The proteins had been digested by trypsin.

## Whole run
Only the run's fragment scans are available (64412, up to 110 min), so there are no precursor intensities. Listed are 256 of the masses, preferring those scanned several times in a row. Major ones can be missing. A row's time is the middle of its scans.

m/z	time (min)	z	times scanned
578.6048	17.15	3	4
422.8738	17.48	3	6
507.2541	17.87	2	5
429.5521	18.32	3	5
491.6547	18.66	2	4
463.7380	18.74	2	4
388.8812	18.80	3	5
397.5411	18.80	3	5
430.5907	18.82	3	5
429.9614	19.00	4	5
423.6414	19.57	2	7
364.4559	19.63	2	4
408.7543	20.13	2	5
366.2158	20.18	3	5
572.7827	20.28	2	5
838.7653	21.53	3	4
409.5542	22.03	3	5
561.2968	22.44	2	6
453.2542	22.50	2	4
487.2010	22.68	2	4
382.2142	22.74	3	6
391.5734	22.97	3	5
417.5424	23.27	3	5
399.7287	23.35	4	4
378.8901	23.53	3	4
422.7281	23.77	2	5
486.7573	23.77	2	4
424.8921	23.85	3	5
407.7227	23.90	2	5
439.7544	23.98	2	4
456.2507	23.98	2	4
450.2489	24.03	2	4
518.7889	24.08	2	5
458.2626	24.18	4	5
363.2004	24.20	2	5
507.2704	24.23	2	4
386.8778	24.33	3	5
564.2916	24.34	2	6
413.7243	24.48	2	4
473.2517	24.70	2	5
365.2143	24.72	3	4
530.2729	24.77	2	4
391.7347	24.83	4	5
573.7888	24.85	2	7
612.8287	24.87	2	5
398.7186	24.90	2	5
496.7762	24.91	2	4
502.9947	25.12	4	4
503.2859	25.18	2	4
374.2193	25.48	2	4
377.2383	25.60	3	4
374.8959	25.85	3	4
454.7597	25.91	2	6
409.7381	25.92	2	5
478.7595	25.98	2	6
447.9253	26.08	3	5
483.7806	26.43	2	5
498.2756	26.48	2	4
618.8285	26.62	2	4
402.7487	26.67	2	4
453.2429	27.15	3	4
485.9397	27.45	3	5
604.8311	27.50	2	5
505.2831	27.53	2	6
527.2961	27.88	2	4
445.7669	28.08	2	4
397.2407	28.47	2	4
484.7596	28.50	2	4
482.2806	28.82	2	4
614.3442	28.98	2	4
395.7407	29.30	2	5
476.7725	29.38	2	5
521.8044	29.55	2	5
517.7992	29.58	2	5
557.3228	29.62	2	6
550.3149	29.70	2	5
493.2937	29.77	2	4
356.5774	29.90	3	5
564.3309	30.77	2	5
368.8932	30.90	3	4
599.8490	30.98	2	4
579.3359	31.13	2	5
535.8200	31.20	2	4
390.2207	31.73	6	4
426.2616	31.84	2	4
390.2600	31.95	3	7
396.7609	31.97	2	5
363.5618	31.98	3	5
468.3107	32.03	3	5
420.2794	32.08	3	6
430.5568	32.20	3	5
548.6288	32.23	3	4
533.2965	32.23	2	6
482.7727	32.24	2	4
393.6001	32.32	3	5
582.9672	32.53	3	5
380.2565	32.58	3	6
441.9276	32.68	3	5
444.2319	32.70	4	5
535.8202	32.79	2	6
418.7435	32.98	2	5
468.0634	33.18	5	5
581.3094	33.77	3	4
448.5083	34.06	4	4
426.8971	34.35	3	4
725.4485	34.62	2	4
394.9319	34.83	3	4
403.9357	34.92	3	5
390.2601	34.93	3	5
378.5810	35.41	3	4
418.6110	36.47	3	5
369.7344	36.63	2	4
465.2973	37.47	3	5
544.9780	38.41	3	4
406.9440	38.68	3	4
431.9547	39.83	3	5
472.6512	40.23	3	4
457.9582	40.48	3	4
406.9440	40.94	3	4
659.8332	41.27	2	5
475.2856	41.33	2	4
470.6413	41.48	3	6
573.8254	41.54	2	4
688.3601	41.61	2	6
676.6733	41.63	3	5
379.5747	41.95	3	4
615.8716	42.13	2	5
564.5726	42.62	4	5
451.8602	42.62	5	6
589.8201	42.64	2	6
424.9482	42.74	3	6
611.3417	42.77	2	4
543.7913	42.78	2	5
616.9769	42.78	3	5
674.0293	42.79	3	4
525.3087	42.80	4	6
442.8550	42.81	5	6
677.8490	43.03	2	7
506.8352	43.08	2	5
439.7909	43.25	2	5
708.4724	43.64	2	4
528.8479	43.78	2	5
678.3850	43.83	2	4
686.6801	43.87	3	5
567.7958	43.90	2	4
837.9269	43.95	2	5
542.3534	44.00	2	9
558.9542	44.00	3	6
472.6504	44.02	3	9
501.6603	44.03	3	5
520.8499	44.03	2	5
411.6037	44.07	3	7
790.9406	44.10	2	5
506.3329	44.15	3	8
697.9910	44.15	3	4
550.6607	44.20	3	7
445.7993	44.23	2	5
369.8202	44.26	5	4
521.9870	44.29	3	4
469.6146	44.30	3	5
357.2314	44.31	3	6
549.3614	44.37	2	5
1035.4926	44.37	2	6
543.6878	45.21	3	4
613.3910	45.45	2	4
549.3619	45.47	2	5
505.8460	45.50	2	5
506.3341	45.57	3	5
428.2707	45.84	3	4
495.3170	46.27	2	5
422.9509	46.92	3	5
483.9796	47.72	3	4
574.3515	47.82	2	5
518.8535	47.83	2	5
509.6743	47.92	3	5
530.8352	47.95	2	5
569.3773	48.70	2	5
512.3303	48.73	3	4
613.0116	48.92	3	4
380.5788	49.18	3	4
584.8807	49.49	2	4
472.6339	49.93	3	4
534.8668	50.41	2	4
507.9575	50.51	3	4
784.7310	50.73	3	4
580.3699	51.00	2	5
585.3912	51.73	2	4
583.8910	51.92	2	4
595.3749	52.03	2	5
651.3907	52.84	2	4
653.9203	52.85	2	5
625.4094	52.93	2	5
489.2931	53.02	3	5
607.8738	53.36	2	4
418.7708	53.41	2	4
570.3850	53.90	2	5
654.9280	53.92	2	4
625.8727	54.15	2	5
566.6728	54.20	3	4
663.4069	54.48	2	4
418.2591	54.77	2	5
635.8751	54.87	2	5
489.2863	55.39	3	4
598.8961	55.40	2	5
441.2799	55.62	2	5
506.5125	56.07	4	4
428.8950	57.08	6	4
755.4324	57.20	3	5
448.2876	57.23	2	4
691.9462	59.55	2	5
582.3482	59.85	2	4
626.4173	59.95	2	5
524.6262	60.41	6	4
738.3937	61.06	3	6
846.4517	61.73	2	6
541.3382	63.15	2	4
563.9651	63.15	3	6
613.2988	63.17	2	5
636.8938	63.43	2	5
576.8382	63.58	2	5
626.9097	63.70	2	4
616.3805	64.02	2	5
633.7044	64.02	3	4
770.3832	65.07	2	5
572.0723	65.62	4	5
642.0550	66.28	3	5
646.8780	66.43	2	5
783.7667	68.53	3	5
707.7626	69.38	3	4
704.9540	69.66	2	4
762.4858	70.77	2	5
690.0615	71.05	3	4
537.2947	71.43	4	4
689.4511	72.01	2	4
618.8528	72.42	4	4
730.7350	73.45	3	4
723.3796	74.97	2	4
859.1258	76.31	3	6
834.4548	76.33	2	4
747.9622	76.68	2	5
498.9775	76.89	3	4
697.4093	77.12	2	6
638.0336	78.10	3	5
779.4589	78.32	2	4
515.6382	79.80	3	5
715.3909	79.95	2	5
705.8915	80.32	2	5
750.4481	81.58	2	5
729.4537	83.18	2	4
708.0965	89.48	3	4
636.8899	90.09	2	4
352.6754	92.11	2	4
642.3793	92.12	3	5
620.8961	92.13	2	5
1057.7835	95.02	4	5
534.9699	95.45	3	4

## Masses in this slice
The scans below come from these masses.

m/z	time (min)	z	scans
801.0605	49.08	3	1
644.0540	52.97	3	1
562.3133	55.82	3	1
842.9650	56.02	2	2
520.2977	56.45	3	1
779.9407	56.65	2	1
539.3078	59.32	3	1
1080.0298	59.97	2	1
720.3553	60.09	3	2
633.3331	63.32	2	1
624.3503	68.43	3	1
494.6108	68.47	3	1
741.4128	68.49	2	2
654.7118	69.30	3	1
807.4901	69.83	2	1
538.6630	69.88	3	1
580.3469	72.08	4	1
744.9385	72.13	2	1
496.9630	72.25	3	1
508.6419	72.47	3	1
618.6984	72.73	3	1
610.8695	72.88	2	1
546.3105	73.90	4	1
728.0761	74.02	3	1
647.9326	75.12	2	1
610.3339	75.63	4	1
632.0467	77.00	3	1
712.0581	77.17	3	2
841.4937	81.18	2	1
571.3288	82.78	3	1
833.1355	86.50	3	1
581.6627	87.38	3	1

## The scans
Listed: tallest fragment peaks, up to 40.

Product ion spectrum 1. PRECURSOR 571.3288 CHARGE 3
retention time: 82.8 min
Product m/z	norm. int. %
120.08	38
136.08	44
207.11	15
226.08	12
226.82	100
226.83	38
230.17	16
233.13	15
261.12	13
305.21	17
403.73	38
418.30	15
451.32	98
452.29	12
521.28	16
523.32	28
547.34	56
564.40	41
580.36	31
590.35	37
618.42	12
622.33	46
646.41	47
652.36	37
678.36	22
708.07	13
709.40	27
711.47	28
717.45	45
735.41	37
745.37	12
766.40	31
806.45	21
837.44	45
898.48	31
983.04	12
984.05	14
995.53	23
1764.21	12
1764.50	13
Best hit: [+304.2071]-IEVAPYITAQFR (almost certain)
Fragment matches: b_2 at 547.34 | b_3 at 646.41 | y_5 at 622.33 | b_4 at 717.45 | imm(Y) at 136.08 | imm(F) at 120.08 | y_6 at 735.41 | y_7 at 898.48 | y_8 at 995.53 | whole tag at 305.21 | y_4 at 521.28 | b_1 at 418.30 | a_3 at 618.42

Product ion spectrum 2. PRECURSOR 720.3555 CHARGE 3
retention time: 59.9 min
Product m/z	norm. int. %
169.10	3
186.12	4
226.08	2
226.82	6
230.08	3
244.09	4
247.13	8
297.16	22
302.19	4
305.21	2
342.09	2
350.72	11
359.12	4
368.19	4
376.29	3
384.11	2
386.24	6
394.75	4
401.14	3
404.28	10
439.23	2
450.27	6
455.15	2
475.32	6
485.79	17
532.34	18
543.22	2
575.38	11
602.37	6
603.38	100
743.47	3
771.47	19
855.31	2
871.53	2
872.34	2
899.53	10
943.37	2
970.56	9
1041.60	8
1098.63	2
Best hit: [+304.2071]-VAGAPAQAAGNNDLDNELD (almost certain)
Fragment matches: b_4 at 603.38 | int(PAQ) at 297.16 | b_6 at 771.47 | b_3 at 532.34 | a_4 at 575.38 | b_1 at 404.28 | b_7 at 899.53 | b_8 at 970.56 | y_2 at 247.13 | b_9 at 1041.60 | b_2 at 475.32 | int(APAQ) at 368.19 | int(DNE) at 359.12 | int(NE) at 244.09 | int(ND) at 230.08 | int(GNND) at 401.14 | int(AP) at 169.10 | a_6 at 743.47 | a_1 at 376.29 | whole tag at 305.21 | int(PAQAA) at 439.23 | int(NE-H2O) at 226.08 | a_7 at 871.53 | b_10 at 1098.63

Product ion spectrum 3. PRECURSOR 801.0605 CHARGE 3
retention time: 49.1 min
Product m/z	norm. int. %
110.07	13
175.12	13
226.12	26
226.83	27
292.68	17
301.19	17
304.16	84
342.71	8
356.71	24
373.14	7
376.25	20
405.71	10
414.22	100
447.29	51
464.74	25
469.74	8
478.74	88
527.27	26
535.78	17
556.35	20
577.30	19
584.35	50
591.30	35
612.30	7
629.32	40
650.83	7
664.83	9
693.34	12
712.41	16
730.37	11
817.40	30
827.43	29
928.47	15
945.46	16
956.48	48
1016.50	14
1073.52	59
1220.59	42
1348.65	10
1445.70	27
Best hit: [+304.2071]-AAHQDEPQFGAQSTPLDER (almost certain)
Fragment matches: b_5 2+ at 414.22 | b_6 2+ at 478.74 | y_2 at 304.16 | y_10 at 1073.52 | b_2 at 447.29 | b_3 at 584.35 | b_6 at 956.48 | y_11 at 1220.59 | y_5 at 629.32 | b_8 2+ at 591.30 | y_7 at 817.40 | b_5 at 827.43 | y_13 at 1445.70 | b_7 2+ at 527.27 | int(PQ) at 226.12 | b_4 2+ at 356.71 | b_1 at 376.25 | a_3 at 556.35 | b_3 2+ at 292.68 | b_4 at 712.41 | y_8 at 945.46 | y_9 at 1016.50 | y_1 at 175.12 | imm(H) at 110.07 | b_10 2+ at 693.34 | y_6 at 730.37 | b_5-NH3 2+ at 405.71 | y_12 at 1348.65 | b_9 2+ at 664.83 | b_6-H2O 2+ at 469.74 | y_5-NH3 at 612.30 | int(QDE) at 373.14

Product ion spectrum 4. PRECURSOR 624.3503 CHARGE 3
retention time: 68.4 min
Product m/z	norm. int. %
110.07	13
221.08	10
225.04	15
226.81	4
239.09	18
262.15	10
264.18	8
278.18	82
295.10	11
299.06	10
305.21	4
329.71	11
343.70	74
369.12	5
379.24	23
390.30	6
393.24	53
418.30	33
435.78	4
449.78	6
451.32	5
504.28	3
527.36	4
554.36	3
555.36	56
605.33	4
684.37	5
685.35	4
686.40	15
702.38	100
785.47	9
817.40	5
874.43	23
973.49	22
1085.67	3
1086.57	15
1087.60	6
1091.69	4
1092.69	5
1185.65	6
Best hit: [+304.2071]-IHMVIVGDPTIESR (almost certain)
Fragment matches: y_6 at 702.38 | b_2 2+ at 278.18 | b_3 2+ at 343.70 | b_2 at 555.36 | b_4 2+ at 393.24 | b_1 at 418.30 | y_8 at 874.43 | y_9 at 973.49 | b_3 at 686.40 | imm(H) at 110.07 | y_2 at 262.15 | b_4 at 785.47 | b_5 2+ at 449.78 | y_11 at 1185.65 | a_1 at 390.30 | y_7 at 817.40 | y_6-H2O at 684.37 | y_6-NH3 at 685.35 | a_2 at 527.36 | y_5 at 605.33 | whole tag at 305.21 | y_4 at 504.28

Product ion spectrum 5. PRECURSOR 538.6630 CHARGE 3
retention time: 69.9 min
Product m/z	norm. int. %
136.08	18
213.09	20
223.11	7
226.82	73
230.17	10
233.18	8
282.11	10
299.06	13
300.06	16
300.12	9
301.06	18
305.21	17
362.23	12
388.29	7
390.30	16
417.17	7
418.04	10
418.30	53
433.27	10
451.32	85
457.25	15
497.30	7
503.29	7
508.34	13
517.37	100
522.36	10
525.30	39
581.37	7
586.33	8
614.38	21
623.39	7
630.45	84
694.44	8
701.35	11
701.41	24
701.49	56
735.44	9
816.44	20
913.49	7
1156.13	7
Best hit: [+304.2071]-IVIAPDSYK[+304.2071] (almost certain)
Fragment matches: b_2 at 517.37 | y_1 at 451.32 | b_3 at 630.45 | b_4 at 701.49 | b_1 at 418.30 | y_3 at 701.41 | y_2 at 614.38 | y_4 at 816.44 | int(PD) at 213.09 | imm(Y) at 136.08 | whole tag at 305.21 | a_1 at 390.30 | y_5 2+ at 457.25 | int(PDS-H2O) at 282.11 | int(PDS) at 300.12 | y_5 at 913.49

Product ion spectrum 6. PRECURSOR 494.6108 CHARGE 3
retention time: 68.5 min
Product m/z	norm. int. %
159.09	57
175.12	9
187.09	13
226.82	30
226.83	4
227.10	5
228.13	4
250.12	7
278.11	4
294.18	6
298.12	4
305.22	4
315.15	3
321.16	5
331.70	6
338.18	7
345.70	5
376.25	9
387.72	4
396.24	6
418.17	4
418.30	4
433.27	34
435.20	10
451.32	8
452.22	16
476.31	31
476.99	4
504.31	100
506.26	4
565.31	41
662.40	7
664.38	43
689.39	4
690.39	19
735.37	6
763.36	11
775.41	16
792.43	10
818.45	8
Best hit: [+304.2071]-AGAWQVINYR (almost certain)
Fragment matches: b_3 at 504.31 | imm(W) at 159.09 | y_5 at 664.38 | y_4 at 565.31 | b_2 at 433.27 | a_3 at 476.31 | b_4 at 690.39 | y_3 at 452.22 | y_6-NH3 at 775.41 | y_6 at 792.43 | y_3-NH3 at 435.20 | b_1 at 376.25 | y_1 at 175.12 | b_5 at 818.45 | y_2 at 338.18 | int(NY-CO) at 250.12 | a_4 at 662.40 | y_2-NH3 at 321.16 | whole tag at 305.22 | int(QV) at 228.13 | int(NY) at 278.11 | int(WQ) at 315.15

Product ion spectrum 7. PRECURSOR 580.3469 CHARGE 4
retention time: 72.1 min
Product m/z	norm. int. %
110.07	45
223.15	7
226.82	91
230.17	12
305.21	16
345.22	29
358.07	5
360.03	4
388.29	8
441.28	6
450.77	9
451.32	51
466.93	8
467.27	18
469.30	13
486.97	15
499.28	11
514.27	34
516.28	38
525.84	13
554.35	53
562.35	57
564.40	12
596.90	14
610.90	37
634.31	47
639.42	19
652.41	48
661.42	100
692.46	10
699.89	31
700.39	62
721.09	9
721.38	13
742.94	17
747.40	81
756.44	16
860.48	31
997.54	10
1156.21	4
Best hit: [+304.2071]-AK[+304.2071]ELGITHIISSDLGR (almost certain)
Fragment matches: b_7 2+ at 661.42 | y_7 at 747.40 | b_10 3+ at 562.35 | b_5 2+ at 554.35 | b_7-H2O 2+ at 652.41 | y_6 at 634.31 | imm(H) at 110.07 | b_6 2+ at 610.90 | y_8 at 860.48 | y_3 at 345.22 | whole tag at 305.21 | b_8 3+ at 486.97 | b_3 2+ at 469.30 | b_4 2+ at 525.84 | y_9 at 997.54

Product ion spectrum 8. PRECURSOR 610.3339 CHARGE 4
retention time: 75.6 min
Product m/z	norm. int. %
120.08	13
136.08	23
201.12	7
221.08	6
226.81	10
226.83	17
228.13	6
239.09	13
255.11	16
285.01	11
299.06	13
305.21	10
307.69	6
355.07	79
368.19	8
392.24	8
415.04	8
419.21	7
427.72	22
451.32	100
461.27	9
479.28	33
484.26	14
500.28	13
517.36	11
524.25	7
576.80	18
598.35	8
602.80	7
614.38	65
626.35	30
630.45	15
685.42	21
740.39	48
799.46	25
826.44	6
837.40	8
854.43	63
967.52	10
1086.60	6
Best hit: [+304.2071]-SSFNNINASISSINAYK[+304.2071] (almost certain)
Fragment matches: y_1 at 451.32 | y_2 at 614.38 | b_5 at 854.43 | b_4 at 740.39 | b_2 at 479.28 | b_3 at 626.35 | y_4 at 799.46 | imm(Y) at 136.08 | y_3 at 685.42 | imm(F) at 120.08 | b_6 at 967.52 | whole tag at 305.21 | b_2-H2O at 461.27 | b_5-NH3 at 837.40 | b_1 at 392.24 | a_3 at 598.35 | int(SI) at 201.12 | y_2 2+ at 307.69 | int(NI) at 228.13 | a_5 at 826.44 | y_7 at 1086.60

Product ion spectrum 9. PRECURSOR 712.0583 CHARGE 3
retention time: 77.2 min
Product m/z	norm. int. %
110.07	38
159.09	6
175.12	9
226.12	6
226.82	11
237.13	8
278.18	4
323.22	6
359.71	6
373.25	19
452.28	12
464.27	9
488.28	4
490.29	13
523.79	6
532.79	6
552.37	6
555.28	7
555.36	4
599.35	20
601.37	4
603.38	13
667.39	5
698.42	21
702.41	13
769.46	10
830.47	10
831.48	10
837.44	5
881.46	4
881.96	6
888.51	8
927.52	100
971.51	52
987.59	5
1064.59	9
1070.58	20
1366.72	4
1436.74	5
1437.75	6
Best hit: [+304.2071]-FFVASDVHPQTLDVVR (almost certain)
Fragment matches: y_8 at 927.52 | b_6 at 971.51 | imm(H) at 110.07 | b_3 at 698.42 | b_2 at 599.35 | b_7 at 1070.58 | y_3 at 373.25 | y_6 at 702.41 | b_1 at 452.28 | y_7 at 830.47 | b_4 at 769.46 | y_9 at 1064.59 | y_8 2+ at 464.27 | y_1 at 175.12 | int(VH) at 237.13 | int(PQTLD) at 555.28 | b_13 2+ M+1 at 881.96 | y_13 M+1 at 1437.75 | y_9-H2O 2+ at 523.79 | y_9 2+ at 532.79 | int(PQ) at 226.12 | y_13 at 1436.74 | y_4 at 488.28 | y_5 at 601.37 | b_13 2+ at 881.46

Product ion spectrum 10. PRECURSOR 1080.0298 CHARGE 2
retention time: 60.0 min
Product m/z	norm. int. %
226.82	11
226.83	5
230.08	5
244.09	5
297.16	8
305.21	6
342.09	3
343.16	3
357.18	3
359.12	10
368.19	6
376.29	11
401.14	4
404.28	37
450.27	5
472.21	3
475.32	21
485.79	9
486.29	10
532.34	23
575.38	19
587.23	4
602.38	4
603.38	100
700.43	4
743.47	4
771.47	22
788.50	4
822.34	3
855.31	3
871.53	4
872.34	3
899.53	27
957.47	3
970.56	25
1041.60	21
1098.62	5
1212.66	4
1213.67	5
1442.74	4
Same neutral mass as scan 2, at another charge and at about the same time. Recurring here: scan 2's b_2, b_3, b_4, b_6, b_7, b_8, b_9 and b_10.
Best hit: [+304.2071]-VAGAPAQAAGNNDLDNELD (almost certain)
Fragment matches: b_4 at 603.38 | b_1 at 404.28 | b_7 at 899.53 | b_8 at 970.56 | b_3 at 532.34 | b_6 at 771.47 | b_2 at 475.32 | b_9 at 1041.60 | a_4 at 575.38 | a_1 at 376.29 | int(DNE) at 359.12 | int(PAQ) at 297.16 | int(APAQ) at 368.19 | whole tag at 305.21 | int(ND) at 230.08 | b_11 M+1 at 1213.67 | int(NE) at 244.09 | b_10 at 1098.62 | b_11 at 1212.66 | b_5 at 700.43 | a_7 at 871.53 | a_6 at 743.47 | int(GNND) at 401.14 | y_5-H2O at 587.23 | y_4-H2O at 472.21 | int(NEL) at 357.18 | int(NDL) at 343.16

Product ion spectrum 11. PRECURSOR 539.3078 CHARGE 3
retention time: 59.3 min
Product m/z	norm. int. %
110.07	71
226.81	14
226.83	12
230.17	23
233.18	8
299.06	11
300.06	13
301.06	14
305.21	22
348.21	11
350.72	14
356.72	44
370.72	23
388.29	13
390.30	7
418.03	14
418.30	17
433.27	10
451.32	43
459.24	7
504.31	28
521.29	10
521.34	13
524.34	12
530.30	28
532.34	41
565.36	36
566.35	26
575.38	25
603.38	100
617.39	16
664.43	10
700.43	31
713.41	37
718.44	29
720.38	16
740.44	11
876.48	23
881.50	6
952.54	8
Best hit: [+304.2071]-INAHYFDK[+304.2071] (almost certain)
Fragment matches: b_3 at 603.38 | imm(H) at 110.07 | y_1 at 451.32 | b_2 at 532.34 | y_3 at 713.41 | y_2 at 566.35 | a_3 at 575.38 | y_4 at 876.48 | b_4 2+ at 370.72 | whole tag at 305.21 | b_1 at 418.30 | b_4 at 740.44 | a_1 at 390.30
Likely also present: [+304.2071]-QALTYAVNK[+304.2071] [z=3] - b_2 at 504.31 | y_2 at 565.36 | b_3 at 617.39 | y_3 at 664.43 | b_4 at 718.44 | b_5 at 881.50 | b_6 at 952.54

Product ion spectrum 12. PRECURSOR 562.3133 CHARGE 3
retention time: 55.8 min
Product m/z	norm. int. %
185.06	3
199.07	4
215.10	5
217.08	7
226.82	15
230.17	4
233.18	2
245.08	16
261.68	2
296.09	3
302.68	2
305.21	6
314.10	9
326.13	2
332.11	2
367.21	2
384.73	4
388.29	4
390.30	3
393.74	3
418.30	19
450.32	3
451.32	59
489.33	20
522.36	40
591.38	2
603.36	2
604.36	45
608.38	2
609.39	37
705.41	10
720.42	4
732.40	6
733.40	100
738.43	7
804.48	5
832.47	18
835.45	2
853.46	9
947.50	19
Best hit: [+304.2071]-LADEVDESAK[+304.2071] (almost certain)
Fragment matches: b_4 at 733.40 | y_1 at 451.32 | b_3 at 604.36 | y_2 at 522.36 | y_3 at 609.39 | b_2 at 489.33 | b_6 at 947.50 | b_1 at 418.30 | b_5 at 832.47 | int(DE) at 245.08 | a_4 at 705.41 | y_5 at 853.46 | int(DES-H2O) at 314.10 | int(ES) at 217.08 | y_4 at 738.43 | whole tag at 305.21 | a_5 at 804.48 | int(VD) at 215.10 | int(ES-H2O) at 199.07 | y_4-H2O at 720.42 | a_1 at 390.30 | y_3-H2O at 591.38 | int(DES) at 332.11 | y_5-H2O at 835.45 | y_2 2+ at 261.68

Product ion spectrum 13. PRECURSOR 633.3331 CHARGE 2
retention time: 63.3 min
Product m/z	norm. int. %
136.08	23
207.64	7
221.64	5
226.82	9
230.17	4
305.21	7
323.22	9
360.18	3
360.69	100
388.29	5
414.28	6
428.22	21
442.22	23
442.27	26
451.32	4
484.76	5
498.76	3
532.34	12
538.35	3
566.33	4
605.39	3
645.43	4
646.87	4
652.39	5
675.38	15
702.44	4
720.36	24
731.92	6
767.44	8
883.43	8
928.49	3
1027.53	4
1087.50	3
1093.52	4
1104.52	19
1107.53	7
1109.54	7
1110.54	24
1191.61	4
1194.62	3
Best hit: [+304.2071]-NFFSAGYR (less likely)
Fragment matches: imm(Y) at 136.08 | whole tag at 305.21 | b_2 at 566.33 | b_6 at 928.49

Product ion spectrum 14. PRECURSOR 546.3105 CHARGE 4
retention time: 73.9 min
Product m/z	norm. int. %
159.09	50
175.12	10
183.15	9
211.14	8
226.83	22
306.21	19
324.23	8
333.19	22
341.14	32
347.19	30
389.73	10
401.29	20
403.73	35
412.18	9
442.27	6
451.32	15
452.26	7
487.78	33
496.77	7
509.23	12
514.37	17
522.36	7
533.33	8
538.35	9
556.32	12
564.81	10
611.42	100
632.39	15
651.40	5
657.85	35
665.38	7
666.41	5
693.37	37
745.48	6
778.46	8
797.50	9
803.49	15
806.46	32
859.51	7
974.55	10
Best hit: [+304.2071]-HNHLPAPGADAWPILIR (almost certain)
Fragment matches: y_5 at 611.42 | imm(W) at 159.09 | b_3 at 693.37 | b_10 2+ at 657.85 | b_4 2+ at 403.73 | b_6 2+ at 487.78 | int(PGAD) at 341.14 | b_4 at 806.46 | b_3 2+ at 347.19 | y_3 at 401.29 | y_5 2+ at 306.21 | y_4 at 514.37 | int(PAPGAD) at 509.23 | b_2 at 556.32 | b_6 at 974.55 | b_8 2+ at 564.81 | y_1 at 175.12 | int(PGADA) at 412.18 | int(LP-CO) at 183.15 | y_6 at 797.50 | int(LP) at 211.14 | a_4 at 778.46 | int(PIL) at 324.23 | a_3 at 665.38 | b_5 2+ at 452.26 | b_1 at 442.27

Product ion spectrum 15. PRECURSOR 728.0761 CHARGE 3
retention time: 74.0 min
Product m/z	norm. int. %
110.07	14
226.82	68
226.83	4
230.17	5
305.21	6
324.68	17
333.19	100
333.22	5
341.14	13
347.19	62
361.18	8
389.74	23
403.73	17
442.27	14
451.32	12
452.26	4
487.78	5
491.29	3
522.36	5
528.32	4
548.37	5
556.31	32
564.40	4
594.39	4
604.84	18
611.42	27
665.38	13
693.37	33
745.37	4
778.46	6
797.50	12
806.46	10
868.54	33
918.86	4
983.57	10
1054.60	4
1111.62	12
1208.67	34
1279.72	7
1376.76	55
Same neutral mass as scan 14, at another charge and at about the same time. Shared peaks include that scan's b_3, b_3 2+, b_4, b_4 2+, b_5 2+, b_6 2+, y_5 and y_6.
Best hit: [+304.2071]-HNHLPAPGADAWPILIR (almost certain)
Fragment matches: b_3 2+ at 347.19 | y_13 at 1376.76 | y_11 at 1208.67 | y_7 at 868.54 | b_3 at 693.37 | b_2 at 556.31 | y_5 at 611.42 | y_11 2+ at 604.84 | b_4 2+ at 403.73 | b_1 at 442.27 | imm(H) at 110.07 | int(PGAD) at 341.14 | a_3 at 665.38 | y_10 at 1111.62 | y_6 at 797.50 | y_8 at 983.57 | b_4 at 806.46 | y_12 at 1279.72 | whole tag at 305.21 | a_4 at 778.46 | b_6 2+ at 487.78 | a_2 at 528.32 | y_9 at 1054.60 | y_5-NH3 at 594.39 | b_5 2+ at 452.26

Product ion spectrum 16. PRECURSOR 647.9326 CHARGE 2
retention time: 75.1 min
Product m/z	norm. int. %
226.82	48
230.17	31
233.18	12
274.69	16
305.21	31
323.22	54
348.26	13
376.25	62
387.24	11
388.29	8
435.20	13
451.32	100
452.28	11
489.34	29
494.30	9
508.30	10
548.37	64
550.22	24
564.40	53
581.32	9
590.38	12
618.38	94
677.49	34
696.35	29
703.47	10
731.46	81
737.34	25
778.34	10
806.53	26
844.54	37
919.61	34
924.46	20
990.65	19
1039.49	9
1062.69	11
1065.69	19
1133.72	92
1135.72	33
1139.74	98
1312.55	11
Best hit: no peptide assigned

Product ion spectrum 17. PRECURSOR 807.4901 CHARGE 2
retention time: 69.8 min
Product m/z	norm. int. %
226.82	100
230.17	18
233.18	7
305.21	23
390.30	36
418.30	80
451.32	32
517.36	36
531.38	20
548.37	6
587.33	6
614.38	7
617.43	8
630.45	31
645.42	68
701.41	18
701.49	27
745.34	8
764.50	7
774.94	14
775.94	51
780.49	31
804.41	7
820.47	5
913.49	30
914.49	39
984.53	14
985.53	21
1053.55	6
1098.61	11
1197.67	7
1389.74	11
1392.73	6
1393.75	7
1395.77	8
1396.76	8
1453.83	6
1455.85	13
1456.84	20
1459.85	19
Same neutral mass as scan 5, at another charge and at about the same time. Recurring here: scan 5's b_1, b_2, b_3, b_4, y_1, y_2, y_3 and y_5.
Best hit: [+304.2071]-IVIAPDSYK[+304.2071] (almost certain)
Fragment matches: b_1 at 418.30 | b_2 at 517.36 | a_1 at 390.30 | y_1 at 451.32 | b_3 at 630.45 | y_5 at 913.49 | b_4 at 701.49 | whole tag at 305.21 | y_3 at 701.41 | y_6 at 984.53 | y_2 at 614.38

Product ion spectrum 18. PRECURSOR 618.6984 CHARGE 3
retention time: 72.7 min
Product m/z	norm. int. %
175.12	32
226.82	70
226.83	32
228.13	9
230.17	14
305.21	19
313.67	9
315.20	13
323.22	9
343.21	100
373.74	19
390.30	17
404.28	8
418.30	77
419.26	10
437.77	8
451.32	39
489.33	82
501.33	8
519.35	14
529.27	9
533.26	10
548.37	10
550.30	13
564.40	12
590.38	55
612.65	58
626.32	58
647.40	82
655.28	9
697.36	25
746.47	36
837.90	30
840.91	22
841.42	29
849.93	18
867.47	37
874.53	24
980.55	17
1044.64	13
Best hit: [+304.2071]-LTQVQLGLAPADPAR (almost certain)
Fragment matches: y_3 at 343.21 | b_3 at 647.40 | b_1 at 418.30 | y_6 at 626.32 | y_9 at 867.47 | b_4 at 746.47 | y_1 at 175.12 | y_7 at 697.36 | b_5 at 874.53 | whole tag at 305.21 | y_10 at 980.55 | a_1 at 390.30 | b_2 at 519.35 | b_7 at 1044.64 | y_6 2+ at 313.67 | int(QV) at 228.13 | y_5 at 529.27 | b_2-H2O at 501.33

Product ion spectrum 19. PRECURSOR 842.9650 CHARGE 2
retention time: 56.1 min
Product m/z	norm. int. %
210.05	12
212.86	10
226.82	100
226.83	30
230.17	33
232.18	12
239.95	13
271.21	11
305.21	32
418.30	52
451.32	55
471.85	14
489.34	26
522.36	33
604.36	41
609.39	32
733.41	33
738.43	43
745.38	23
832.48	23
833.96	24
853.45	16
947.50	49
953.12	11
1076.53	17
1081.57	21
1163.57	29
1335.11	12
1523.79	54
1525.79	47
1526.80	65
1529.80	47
Same neutral mass as scan 12, at another charge and at about the same time. Shared peaks include that scan's b_4, b_5, b_6, y_1, y_2, y_3, y_4 and y_5.
Best hit: [+304.2071]-LADEVDESAK[+304.2071] (almost certain)
Fragment matches: y_1 at 451.32 | b_1 at 418.30 | b_6 at 947.50 | y_4 at 738.43 | b_3 at 604.36 | b_4 at 733.41 | y_2 at 522.36 | y_3 at 609.39 | whole tag at 305.21 | b_8 at 1163.57 | b_2 at 489.34 | parent-H2O 2+ at 833.96 | b_5 at 832.48 | y_7 at 1081.57 | y_5 at 853.45

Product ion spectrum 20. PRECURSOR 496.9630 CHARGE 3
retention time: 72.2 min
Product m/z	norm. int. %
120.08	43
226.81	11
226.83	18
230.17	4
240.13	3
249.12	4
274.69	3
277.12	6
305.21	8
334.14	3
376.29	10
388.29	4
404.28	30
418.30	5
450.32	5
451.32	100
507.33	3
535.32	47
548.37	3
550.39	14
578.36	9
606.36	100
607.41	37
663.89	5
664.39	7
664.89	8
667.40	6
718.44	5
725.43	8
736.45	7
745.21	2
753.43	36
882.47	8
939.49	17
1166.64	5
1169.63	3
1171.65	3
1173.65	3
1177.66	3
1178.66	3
Best hit: [+304.2071]-VMAFEGVK[+304.2071] (almost certain)
Fragment matches: y_1 at 451.32 | b_3 at 606.36 | b_2 at 535.32 | imm(F) at 120.08 | y_3 at 607.41 | b_4 at 753.43 | b_1 at 404.28 | b_6 at 939.49 | y_2 at 550.39 | a_1 at 376.29 | a_3 at 578.36 | a_4 at 725.43 | whole tag at 305.21 | b_5 at 882.47 | y_4 at 736.45 | int(FE) at 277.12 | y_4-H2O at 718.44 | int(FE-CO) at 249.12 | int(FEG) at 334.14 | a_2 at 507.33

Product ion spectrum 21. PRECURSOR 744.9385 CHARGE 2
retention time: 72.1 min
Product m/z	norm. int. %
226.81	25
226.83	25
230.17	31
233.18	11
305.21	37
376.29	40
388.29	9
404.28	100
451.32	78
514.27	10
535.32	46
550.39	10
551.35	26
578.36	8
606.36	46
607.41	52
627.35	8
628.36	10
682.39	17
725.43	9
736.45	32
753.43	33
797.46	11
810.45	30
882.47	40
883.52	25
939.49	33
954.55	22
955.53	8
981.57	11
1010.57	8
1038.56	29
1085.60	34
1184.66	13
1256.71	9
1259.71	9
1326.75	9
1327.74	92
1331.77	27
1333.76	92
Same neutral mass as scan 20, at another charge and at about the same time. Recurring here: scan 20's b_3, b_4, b_5, b_6, y_1, y_2, y_3 and y_4.
Best hit: [+304.2071]-VMAFEGVK[+304.2071] (almost certain)
Fragment matches: b_1 at 404.28 | y_1 at 451.32 | y_3 at 607.41 | b_2 at 535.32 | b_3 at 606.36 | a_1 at 376.29 | b_5 at 882.47 | whole tag at 305.21 | y_7 at 1085.60 | b_6 at 939.49 | b_4 at 753.43 | y_4 at 736.45 | b_7 at 1038.56 | y_5 at 883.52 | y_6 at 954.55 | y_2 at 550.39 | a_4 at 725.43 | a_7 at 1010.57 | a_3 at 578.36

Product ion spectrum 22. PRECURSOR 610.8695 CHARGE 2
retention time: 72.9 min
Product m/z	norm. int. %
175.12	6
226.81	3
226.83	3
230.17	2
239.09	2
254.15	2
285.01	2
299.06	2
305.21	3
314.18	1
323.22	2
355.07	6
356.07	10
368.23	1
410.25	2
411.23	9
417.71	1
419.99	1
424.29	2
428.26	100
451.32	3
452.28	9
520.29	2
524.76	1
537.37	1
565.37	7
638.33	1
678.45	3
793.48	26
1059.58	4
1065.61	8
Best hit: [+304.2071]-FIIDPGVR (almost certain)
Fragment matches: y_4 at 428.26 | b_4 at 793.48 | b_1 at 452.28 | y_4-NH3 at 411.23 | b_2 at 565.37 | y_1 at 175.12 | b_3 at 678.45 | whole tag at 305.21 | a_1 at 424.29 | int(PGV) at 254.15 | y_4-H2O at 410.25 | y_3-NH3 at 314.18 | a_2 at 537.37

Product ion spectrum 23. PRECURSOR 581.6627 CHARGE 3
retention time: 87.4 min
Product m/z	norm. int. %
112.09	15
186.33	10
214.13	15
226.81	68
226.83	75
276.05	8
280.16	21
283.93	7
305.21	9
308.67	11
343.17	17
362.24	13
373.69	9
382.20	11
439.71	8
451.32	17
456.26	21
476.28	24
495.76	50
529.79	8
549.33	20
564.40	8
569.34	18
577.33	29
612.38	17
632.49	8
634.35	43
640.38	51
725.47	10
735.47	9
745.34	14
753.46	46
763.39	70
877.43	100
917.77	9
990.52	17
Best hit: [+304.2071]-GNTGENLLALLE[-18.0106]GR (about even)
Fragment matches: b_6 at 877.43 | b_5 at 763.39 | y_6 at 640.38 | y_7 at 753.46 | b_4 at 634.35 | b_3 at 577.33 | b_2 at 476.28 | y_4 at 456.26 | a_3 at 549.33 | y_5 at 569.34 | y_3 at 343.17 | b_7 at 990.52 | y_2-H2O at 214.13 | imm(R-NH3) at 112.09 | b_1 at 362.24 | whole tag at 305.21

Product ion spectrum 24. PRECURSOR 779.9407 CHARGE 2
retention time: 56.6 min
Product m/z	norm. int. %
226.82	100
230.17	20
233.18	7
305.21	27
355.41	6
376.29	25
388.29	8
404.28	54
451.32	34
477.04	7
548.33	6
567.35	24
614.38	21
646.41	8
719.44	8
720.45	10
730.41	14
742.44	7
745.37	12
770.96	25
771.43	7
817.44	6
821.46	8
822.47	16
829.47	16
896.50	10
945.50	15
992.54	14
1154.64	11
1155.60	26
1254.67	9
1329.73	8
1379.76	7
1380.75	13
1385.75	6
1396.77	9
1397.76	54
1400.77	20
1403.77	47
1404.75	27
Best hit: [+304.2071]-VYYSQYK[+304.2071] (almost certain)
Fragment matches: b_1 at 404.28 | y_1 at 451.32 | whole tag at 305.21 | y_6 at 1155.60 | a_1 at 376.29 | b_2 at 567.35 | y_2 at 614.38 | y_4 at 829.47 | b_5 at 945.50 | b_3 at 730.41 | y_5 at 992.54 | y_3 at 742.44 | parent-NH3 2+ at 771.43 | b_4 at 817.44

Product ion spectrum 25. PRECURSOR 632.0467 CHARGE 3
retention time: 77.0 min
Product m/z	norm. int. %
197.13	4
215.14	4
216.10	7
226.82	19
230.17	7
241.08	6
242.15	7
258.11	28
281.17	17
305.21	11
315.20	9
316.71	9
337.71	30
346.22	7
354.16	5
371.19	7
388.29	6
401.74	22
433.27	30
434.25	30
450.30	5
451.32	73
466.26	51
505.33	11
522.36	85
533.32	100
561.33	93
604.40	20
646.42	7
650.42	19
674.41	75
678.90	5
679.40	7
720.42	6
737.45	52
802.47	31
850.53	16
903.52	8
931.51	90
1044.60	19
Best hit: [+304.2071]-QQLQEILSQAK[+304.2071] (almost certain)
Fragment matches: b_2 at 561.33 | b_5 at 931.51 | y_2 at 522.36 | b_3 at 674.41 | y_1 at 451.32 | y_4 at 737.45 | b_4 at 802.47 | b_1 at 433.27 | int(QE) at 258.11 | b_6 at 1044.60 | y_3 at 650.42 | y_5 at 850.53 | whole tag at 305.21 | y_2-NH3 at 505.33 | a_5 at 903.52 | int(SQ) at 216.10 | int(QL) at 242.15 | int(LQE) at 371.19 | a_3 at 646.42 | y_4-NH3 at 720.42

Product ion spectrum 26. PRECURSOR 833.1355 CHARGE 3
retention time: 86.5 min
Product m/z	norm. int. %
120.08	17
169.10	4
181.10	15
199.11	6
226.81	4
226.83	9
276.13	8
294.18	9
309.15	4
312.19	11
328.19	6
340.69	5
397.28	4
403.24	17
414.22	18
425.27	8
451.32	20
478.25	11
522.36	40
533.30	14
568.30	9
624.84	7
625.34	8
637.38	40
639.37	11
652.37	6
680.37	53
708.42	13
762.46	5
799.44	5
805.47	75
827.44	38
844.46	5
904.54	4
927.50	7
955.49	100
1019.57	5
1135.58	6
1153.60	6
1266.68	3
Best hit: [+304.2071]-GGNFFQPTILVDVPAN[+0.9840]AK[+304.2071] (almost certain)
Fragment matches: b_6 at 955.49 | y_5 at 805.47 | b_4 at 680.37 | y_2 at 522.36 | y_3 at 637.38 | b_5 at 827.44 | y_1 at 451.32 | y_5 2+ at 403.24 | imm(F) at 120.08 | int(PT-H2O) at 181.10 | b_3 at 533.30 | y_4 at 708.42 | int(PTILVD) at 639.37 | int(PTI) at 312.19 | int(PTI-H2O) at 294.18 | int(FQ) at 276.13 | int(PTIL) at 425.27 | a_6 at 927.50 | b_8-H2O at 1135.58 | int(PT) at 199.11 | b_8 at 1153.60 | int(LVD) at 328.19 | a_4 at 652.37 | y_7 at 1019.57 | a_5 at 799.44 | y_6 at 904.54 | int(PA) at 169.10 | b_9 at 1266.68

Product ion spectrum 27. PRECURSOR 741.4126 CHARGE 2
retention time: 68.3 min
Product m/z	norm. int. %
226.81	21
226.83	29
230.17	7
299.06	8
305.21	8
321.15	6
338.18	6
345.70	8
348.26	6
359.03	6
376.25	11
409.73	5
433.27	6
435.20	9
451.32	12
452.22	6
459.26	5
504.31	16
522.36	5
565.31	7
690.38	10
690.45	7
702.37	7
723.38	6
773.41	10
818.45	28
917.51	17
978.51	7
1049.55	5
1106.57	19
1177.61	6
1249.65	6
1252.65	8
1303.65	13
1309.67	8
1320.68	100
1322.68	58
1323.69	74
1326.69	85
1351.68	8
The same neutral mass as scan 6, in a different charge state and at about the same time. Recurring here: scan 6's b_1, b_2, b_3, b_4, b_5, y_2, y_3 and y_4.
Best hit: [+304.2071]-AGAWQVINYR (almost certain)
Fragment matches: b_5 at 818.45 | y_9 at 1106.57 | b_6 at 917.51 | b_3 at 504.31 | b_1 at 376.25 | b_4 at 690.38 | y_3-NH3 at 435.20 | whole tag at 305.21 | y_4 at 565.31 | y_7 at 978.51 | y_2 at 338.18 | b_2 at 433.27 | a_1 at 348.26 | y_2-NH3 at 321.15 | y_3 at 452.22 | y_8 at 1049.55

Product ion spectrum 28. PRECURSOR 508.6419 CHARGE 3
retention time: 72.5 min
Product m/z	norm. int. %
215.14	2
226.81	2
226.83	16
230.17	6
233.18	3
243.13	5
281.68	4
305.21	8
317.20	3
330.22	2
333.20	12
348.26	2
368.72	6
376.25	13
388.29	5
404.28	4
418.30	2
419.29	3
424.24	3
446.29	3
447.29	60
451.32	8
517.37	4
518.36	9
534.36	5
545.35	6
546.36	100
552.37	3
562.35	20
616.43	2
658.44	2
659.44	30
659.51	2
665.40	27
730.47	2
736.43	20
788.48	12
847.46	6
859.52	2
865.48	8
Best hit: [+304.2071]-IQIAPMK[+304.2071]D (about even)
Fragment matches: b_2 at 546.36 | b_3 at 659.44 | a_2 at 518.36 | y_5 at 865.48 | whole tag at 305.21 | y_5-H2O at 847.46 | y_5-H2O 2+ at 424.24 | b_4 at 730.47 | b_1 at 418.30

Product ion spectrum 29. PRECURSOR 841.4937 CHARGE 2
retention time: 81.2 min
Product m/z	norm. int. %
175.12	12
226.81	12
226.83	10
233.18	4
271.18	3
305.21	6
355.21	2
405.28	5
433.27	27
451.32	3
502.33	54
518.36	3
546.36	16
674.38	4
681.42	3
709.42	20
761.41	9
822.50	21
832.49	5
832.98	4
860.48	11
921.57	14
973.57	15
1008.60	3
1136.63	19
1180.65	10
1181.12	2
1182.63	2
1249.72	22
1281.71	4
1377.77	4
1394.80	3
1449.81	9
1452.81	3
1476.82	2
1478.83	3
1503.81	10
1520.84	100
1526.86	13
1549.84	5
Best hit: [+304.2071]-QLYLVSGDTLLR (almost certain)
Fragment matches: y_4 at 502.33 | b_1 at 433.27 | y_11 at 1249.72 | b_4 at 822.50 | b_3 at 709.42 | y_10 at 1136.63 | b_2 at 546.36 | y_9 at 973.57 | b_5 at 921.57 | y_1 at 175.12 | y_8 at 860.48 | b_8 at 1180.65 | y_7 at 761.41 | whole tag at 305.21 | a_1 at 405.28 | parent-H2O 2+ at 832.49 | b_9 at 1281.71 | parent-NH3 2+ at 832.98 | y_6 at 674.38 | a_2 at 518.36 | a_3 at 681.42 | b_6 at 1008.60 | y_2-NH3 at 271.18

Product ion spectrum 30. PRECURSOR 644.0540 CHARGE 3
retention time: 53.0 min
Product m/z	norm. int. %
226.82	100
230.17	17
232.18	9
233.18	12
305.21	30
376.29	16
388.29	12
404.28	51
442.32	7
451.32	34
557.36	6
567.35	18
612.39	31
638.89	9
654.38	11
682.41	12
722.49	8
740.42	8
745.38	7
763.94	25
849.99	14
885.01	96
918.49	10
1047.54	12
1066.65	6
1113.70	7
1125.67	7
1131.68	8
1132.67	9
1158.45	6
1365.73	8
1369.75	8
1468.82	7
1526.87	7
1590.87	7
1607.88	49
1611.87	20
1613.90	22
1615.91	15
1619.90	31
Best hit: [+304.2071]-VYSYTEK[+304.2071]K[+304.2071] (almost certain)
Fragment matches: b_1 at 404.28 | y_1 at 451.32 | whole tag at 305.21 | y_7 2+ at 763.94 | b_2 at 567.35 | a_1 at 376.29 | y_6 2+ at 682.41 | b_6 at 1047.54 | b_3 at 654.38 | b_5 at 918.49 | y_5 2+ at 638.89 | b_7 2+ at 740.42 | y_2 2+ at 442.32 | y_7 at 1526.87 | y_4 at 1113.70 | y_4 2+ at 557.36

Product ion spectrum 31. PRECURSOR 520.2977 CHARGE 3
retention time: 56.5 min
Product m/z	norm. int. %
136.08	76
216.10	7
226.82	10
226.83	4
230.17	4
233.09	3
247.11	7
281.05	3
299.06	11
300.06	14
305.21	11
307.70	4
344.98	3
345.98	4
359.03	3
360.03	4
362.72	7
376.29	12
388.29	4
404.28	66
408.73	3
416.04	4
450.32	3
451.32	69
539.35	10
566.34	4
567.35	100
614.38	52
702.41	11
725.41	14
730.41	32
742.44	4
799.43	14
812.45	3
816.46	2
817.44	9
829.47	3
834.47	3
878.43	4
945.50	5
Same neutral mass as scan 24, at another charge and at about the same time. The peaks in common include that scan's b_2, b_3, b_4, b_5, y_1, y_2, y_3 and y_4.
Best hit: [+304.2071]-VYYSQYK[+304.2071] (almost certain)
Fragment matches: b_2 at 567.35 | imm(Y) at 136.08 | y_1 at 451.32 | b_1 at 404.28 | y_2 at 614.38 | b_3 at 730.41 | y_3-NH3 at 725.41 | b_4-H2O at 799.43 | a_1 at 376.29 | whole tag at 305.21 | a_3 at 702.41 | a_2 at 539.35 | b_4 at 817.44 | int(SQ) at 216.10 | b_5 at 945.50 | y_2 2+ at 307.70 | y_3 at 742.44 | y_4-NH3 at 812.45 | y_4 at 829.47

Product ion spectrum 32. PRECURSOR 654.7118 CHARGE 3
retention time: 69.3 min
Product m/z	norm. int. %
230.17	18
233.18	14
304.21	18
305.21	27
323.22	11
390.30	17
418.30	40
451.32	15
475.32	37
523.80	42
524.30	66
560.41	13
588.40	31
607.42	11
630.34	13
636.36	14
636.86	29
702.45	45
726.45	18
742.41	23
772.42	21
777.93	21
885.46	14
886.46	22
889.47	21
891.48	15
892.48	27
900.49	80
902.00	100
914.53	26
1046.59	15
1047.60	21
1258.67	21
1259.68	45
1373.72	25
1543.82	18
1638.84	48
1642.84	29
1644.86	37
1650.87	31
Best hit: unidentified
Several fragments fit a peptide of similar m/z: [+304.2071]-LGINPDFYEK[+304.2071]R [z=3] - b_2 at 475.32 | b_3 at 588.40 | y_2 at 607.42 | b_4 at 702.45 | b_6 at 914.53 | y_5 at 1046.59 | y_7 at 1258.67

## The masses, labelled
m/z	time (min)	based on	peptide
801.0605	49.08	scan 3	[+304.2071]-AAHQDEPQFGAQSTPLDER
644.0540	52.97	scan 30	[+304.2071]-VYSYTEK[+304.2071]K[+304.2071]
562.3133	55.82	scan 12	[+304.2071]-LADEVDESAK[+304.2071]
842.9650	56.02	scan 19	[+304.2071]-LADEVDESAK[+304.2071]
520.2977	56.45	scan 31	[+304.2071]-VYYSQYK[+304.2071]
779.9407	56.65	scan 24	[+304.2071]-VYYSQYK[+304.2071]
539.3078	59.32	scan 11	[+304.2071]-INAHYFDK[+304.2071]
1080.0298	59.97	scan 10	[+304.2071]-VAGAPAQAAGNNDLDNELD
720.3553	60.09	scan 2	[+304.2071]-VAGAPAQAAGNNDLDNELD
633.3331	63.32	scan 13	[+304.2071]-NFFSAGYR (only a guess)
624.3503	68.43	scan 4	[+304.2071]-IHMVIVGDPTIESR
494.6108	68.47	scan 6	[+304.2071]-AGAWQVINYR
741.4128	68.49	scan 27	[+304.2071]-AGAWQVINYR
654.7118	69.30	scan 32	not assigned
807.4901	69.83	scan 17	[+304.2071]-IVIAPDSYK[+304.2071]
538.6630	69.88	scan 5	[+304.2071]-IVIAPDSYK[+304.2071]
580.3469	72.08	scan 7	[+304.2071]-AK[+304.2071]ELGITHIISSDLGR
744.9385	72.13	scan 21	[+304.2071]-VMAFEGVK[+304.2071]
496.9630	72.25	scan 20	[+304.2071]-VMAFEGVK[+304.2071]
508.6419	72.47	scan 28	[+304.2071]-IQIAPMK[+304.2071]D (uncertain)
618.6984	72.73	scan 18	[+304.2071]-LTQVQLGLAPADPAR
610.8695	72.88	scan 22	[+304.2071]-FIIDPGVR
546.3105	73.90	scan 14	[+304.2071]-HNHLPAPGADAWPILIR
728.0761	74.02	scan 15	[+304.2071]-HNHLPAPGADAWPILIR
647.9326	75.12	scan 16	not assigned
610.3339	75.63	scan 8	[+304.2071]-SSFNNINASISSINAYK[+304.2071]
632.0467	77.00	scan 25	[+304.2071]-QQLQEILSQAK[+304.2071]
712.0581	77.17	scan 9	[+304.2071]-FFVASDVHPQTLDVVR
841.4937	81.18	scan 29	[+304.2071]-QLYLVSGDTLLR
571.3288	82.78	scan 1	[+304.2071]-IEVAPYITAQFR
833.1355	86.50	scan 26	[+304.2071]-GGNFFQPTILVDVPAN[+0.9840]AK[+304.2071]
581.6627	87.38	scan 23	[+304.2071]-GNTGENLLALLE[-18.0106]GR (uncertain)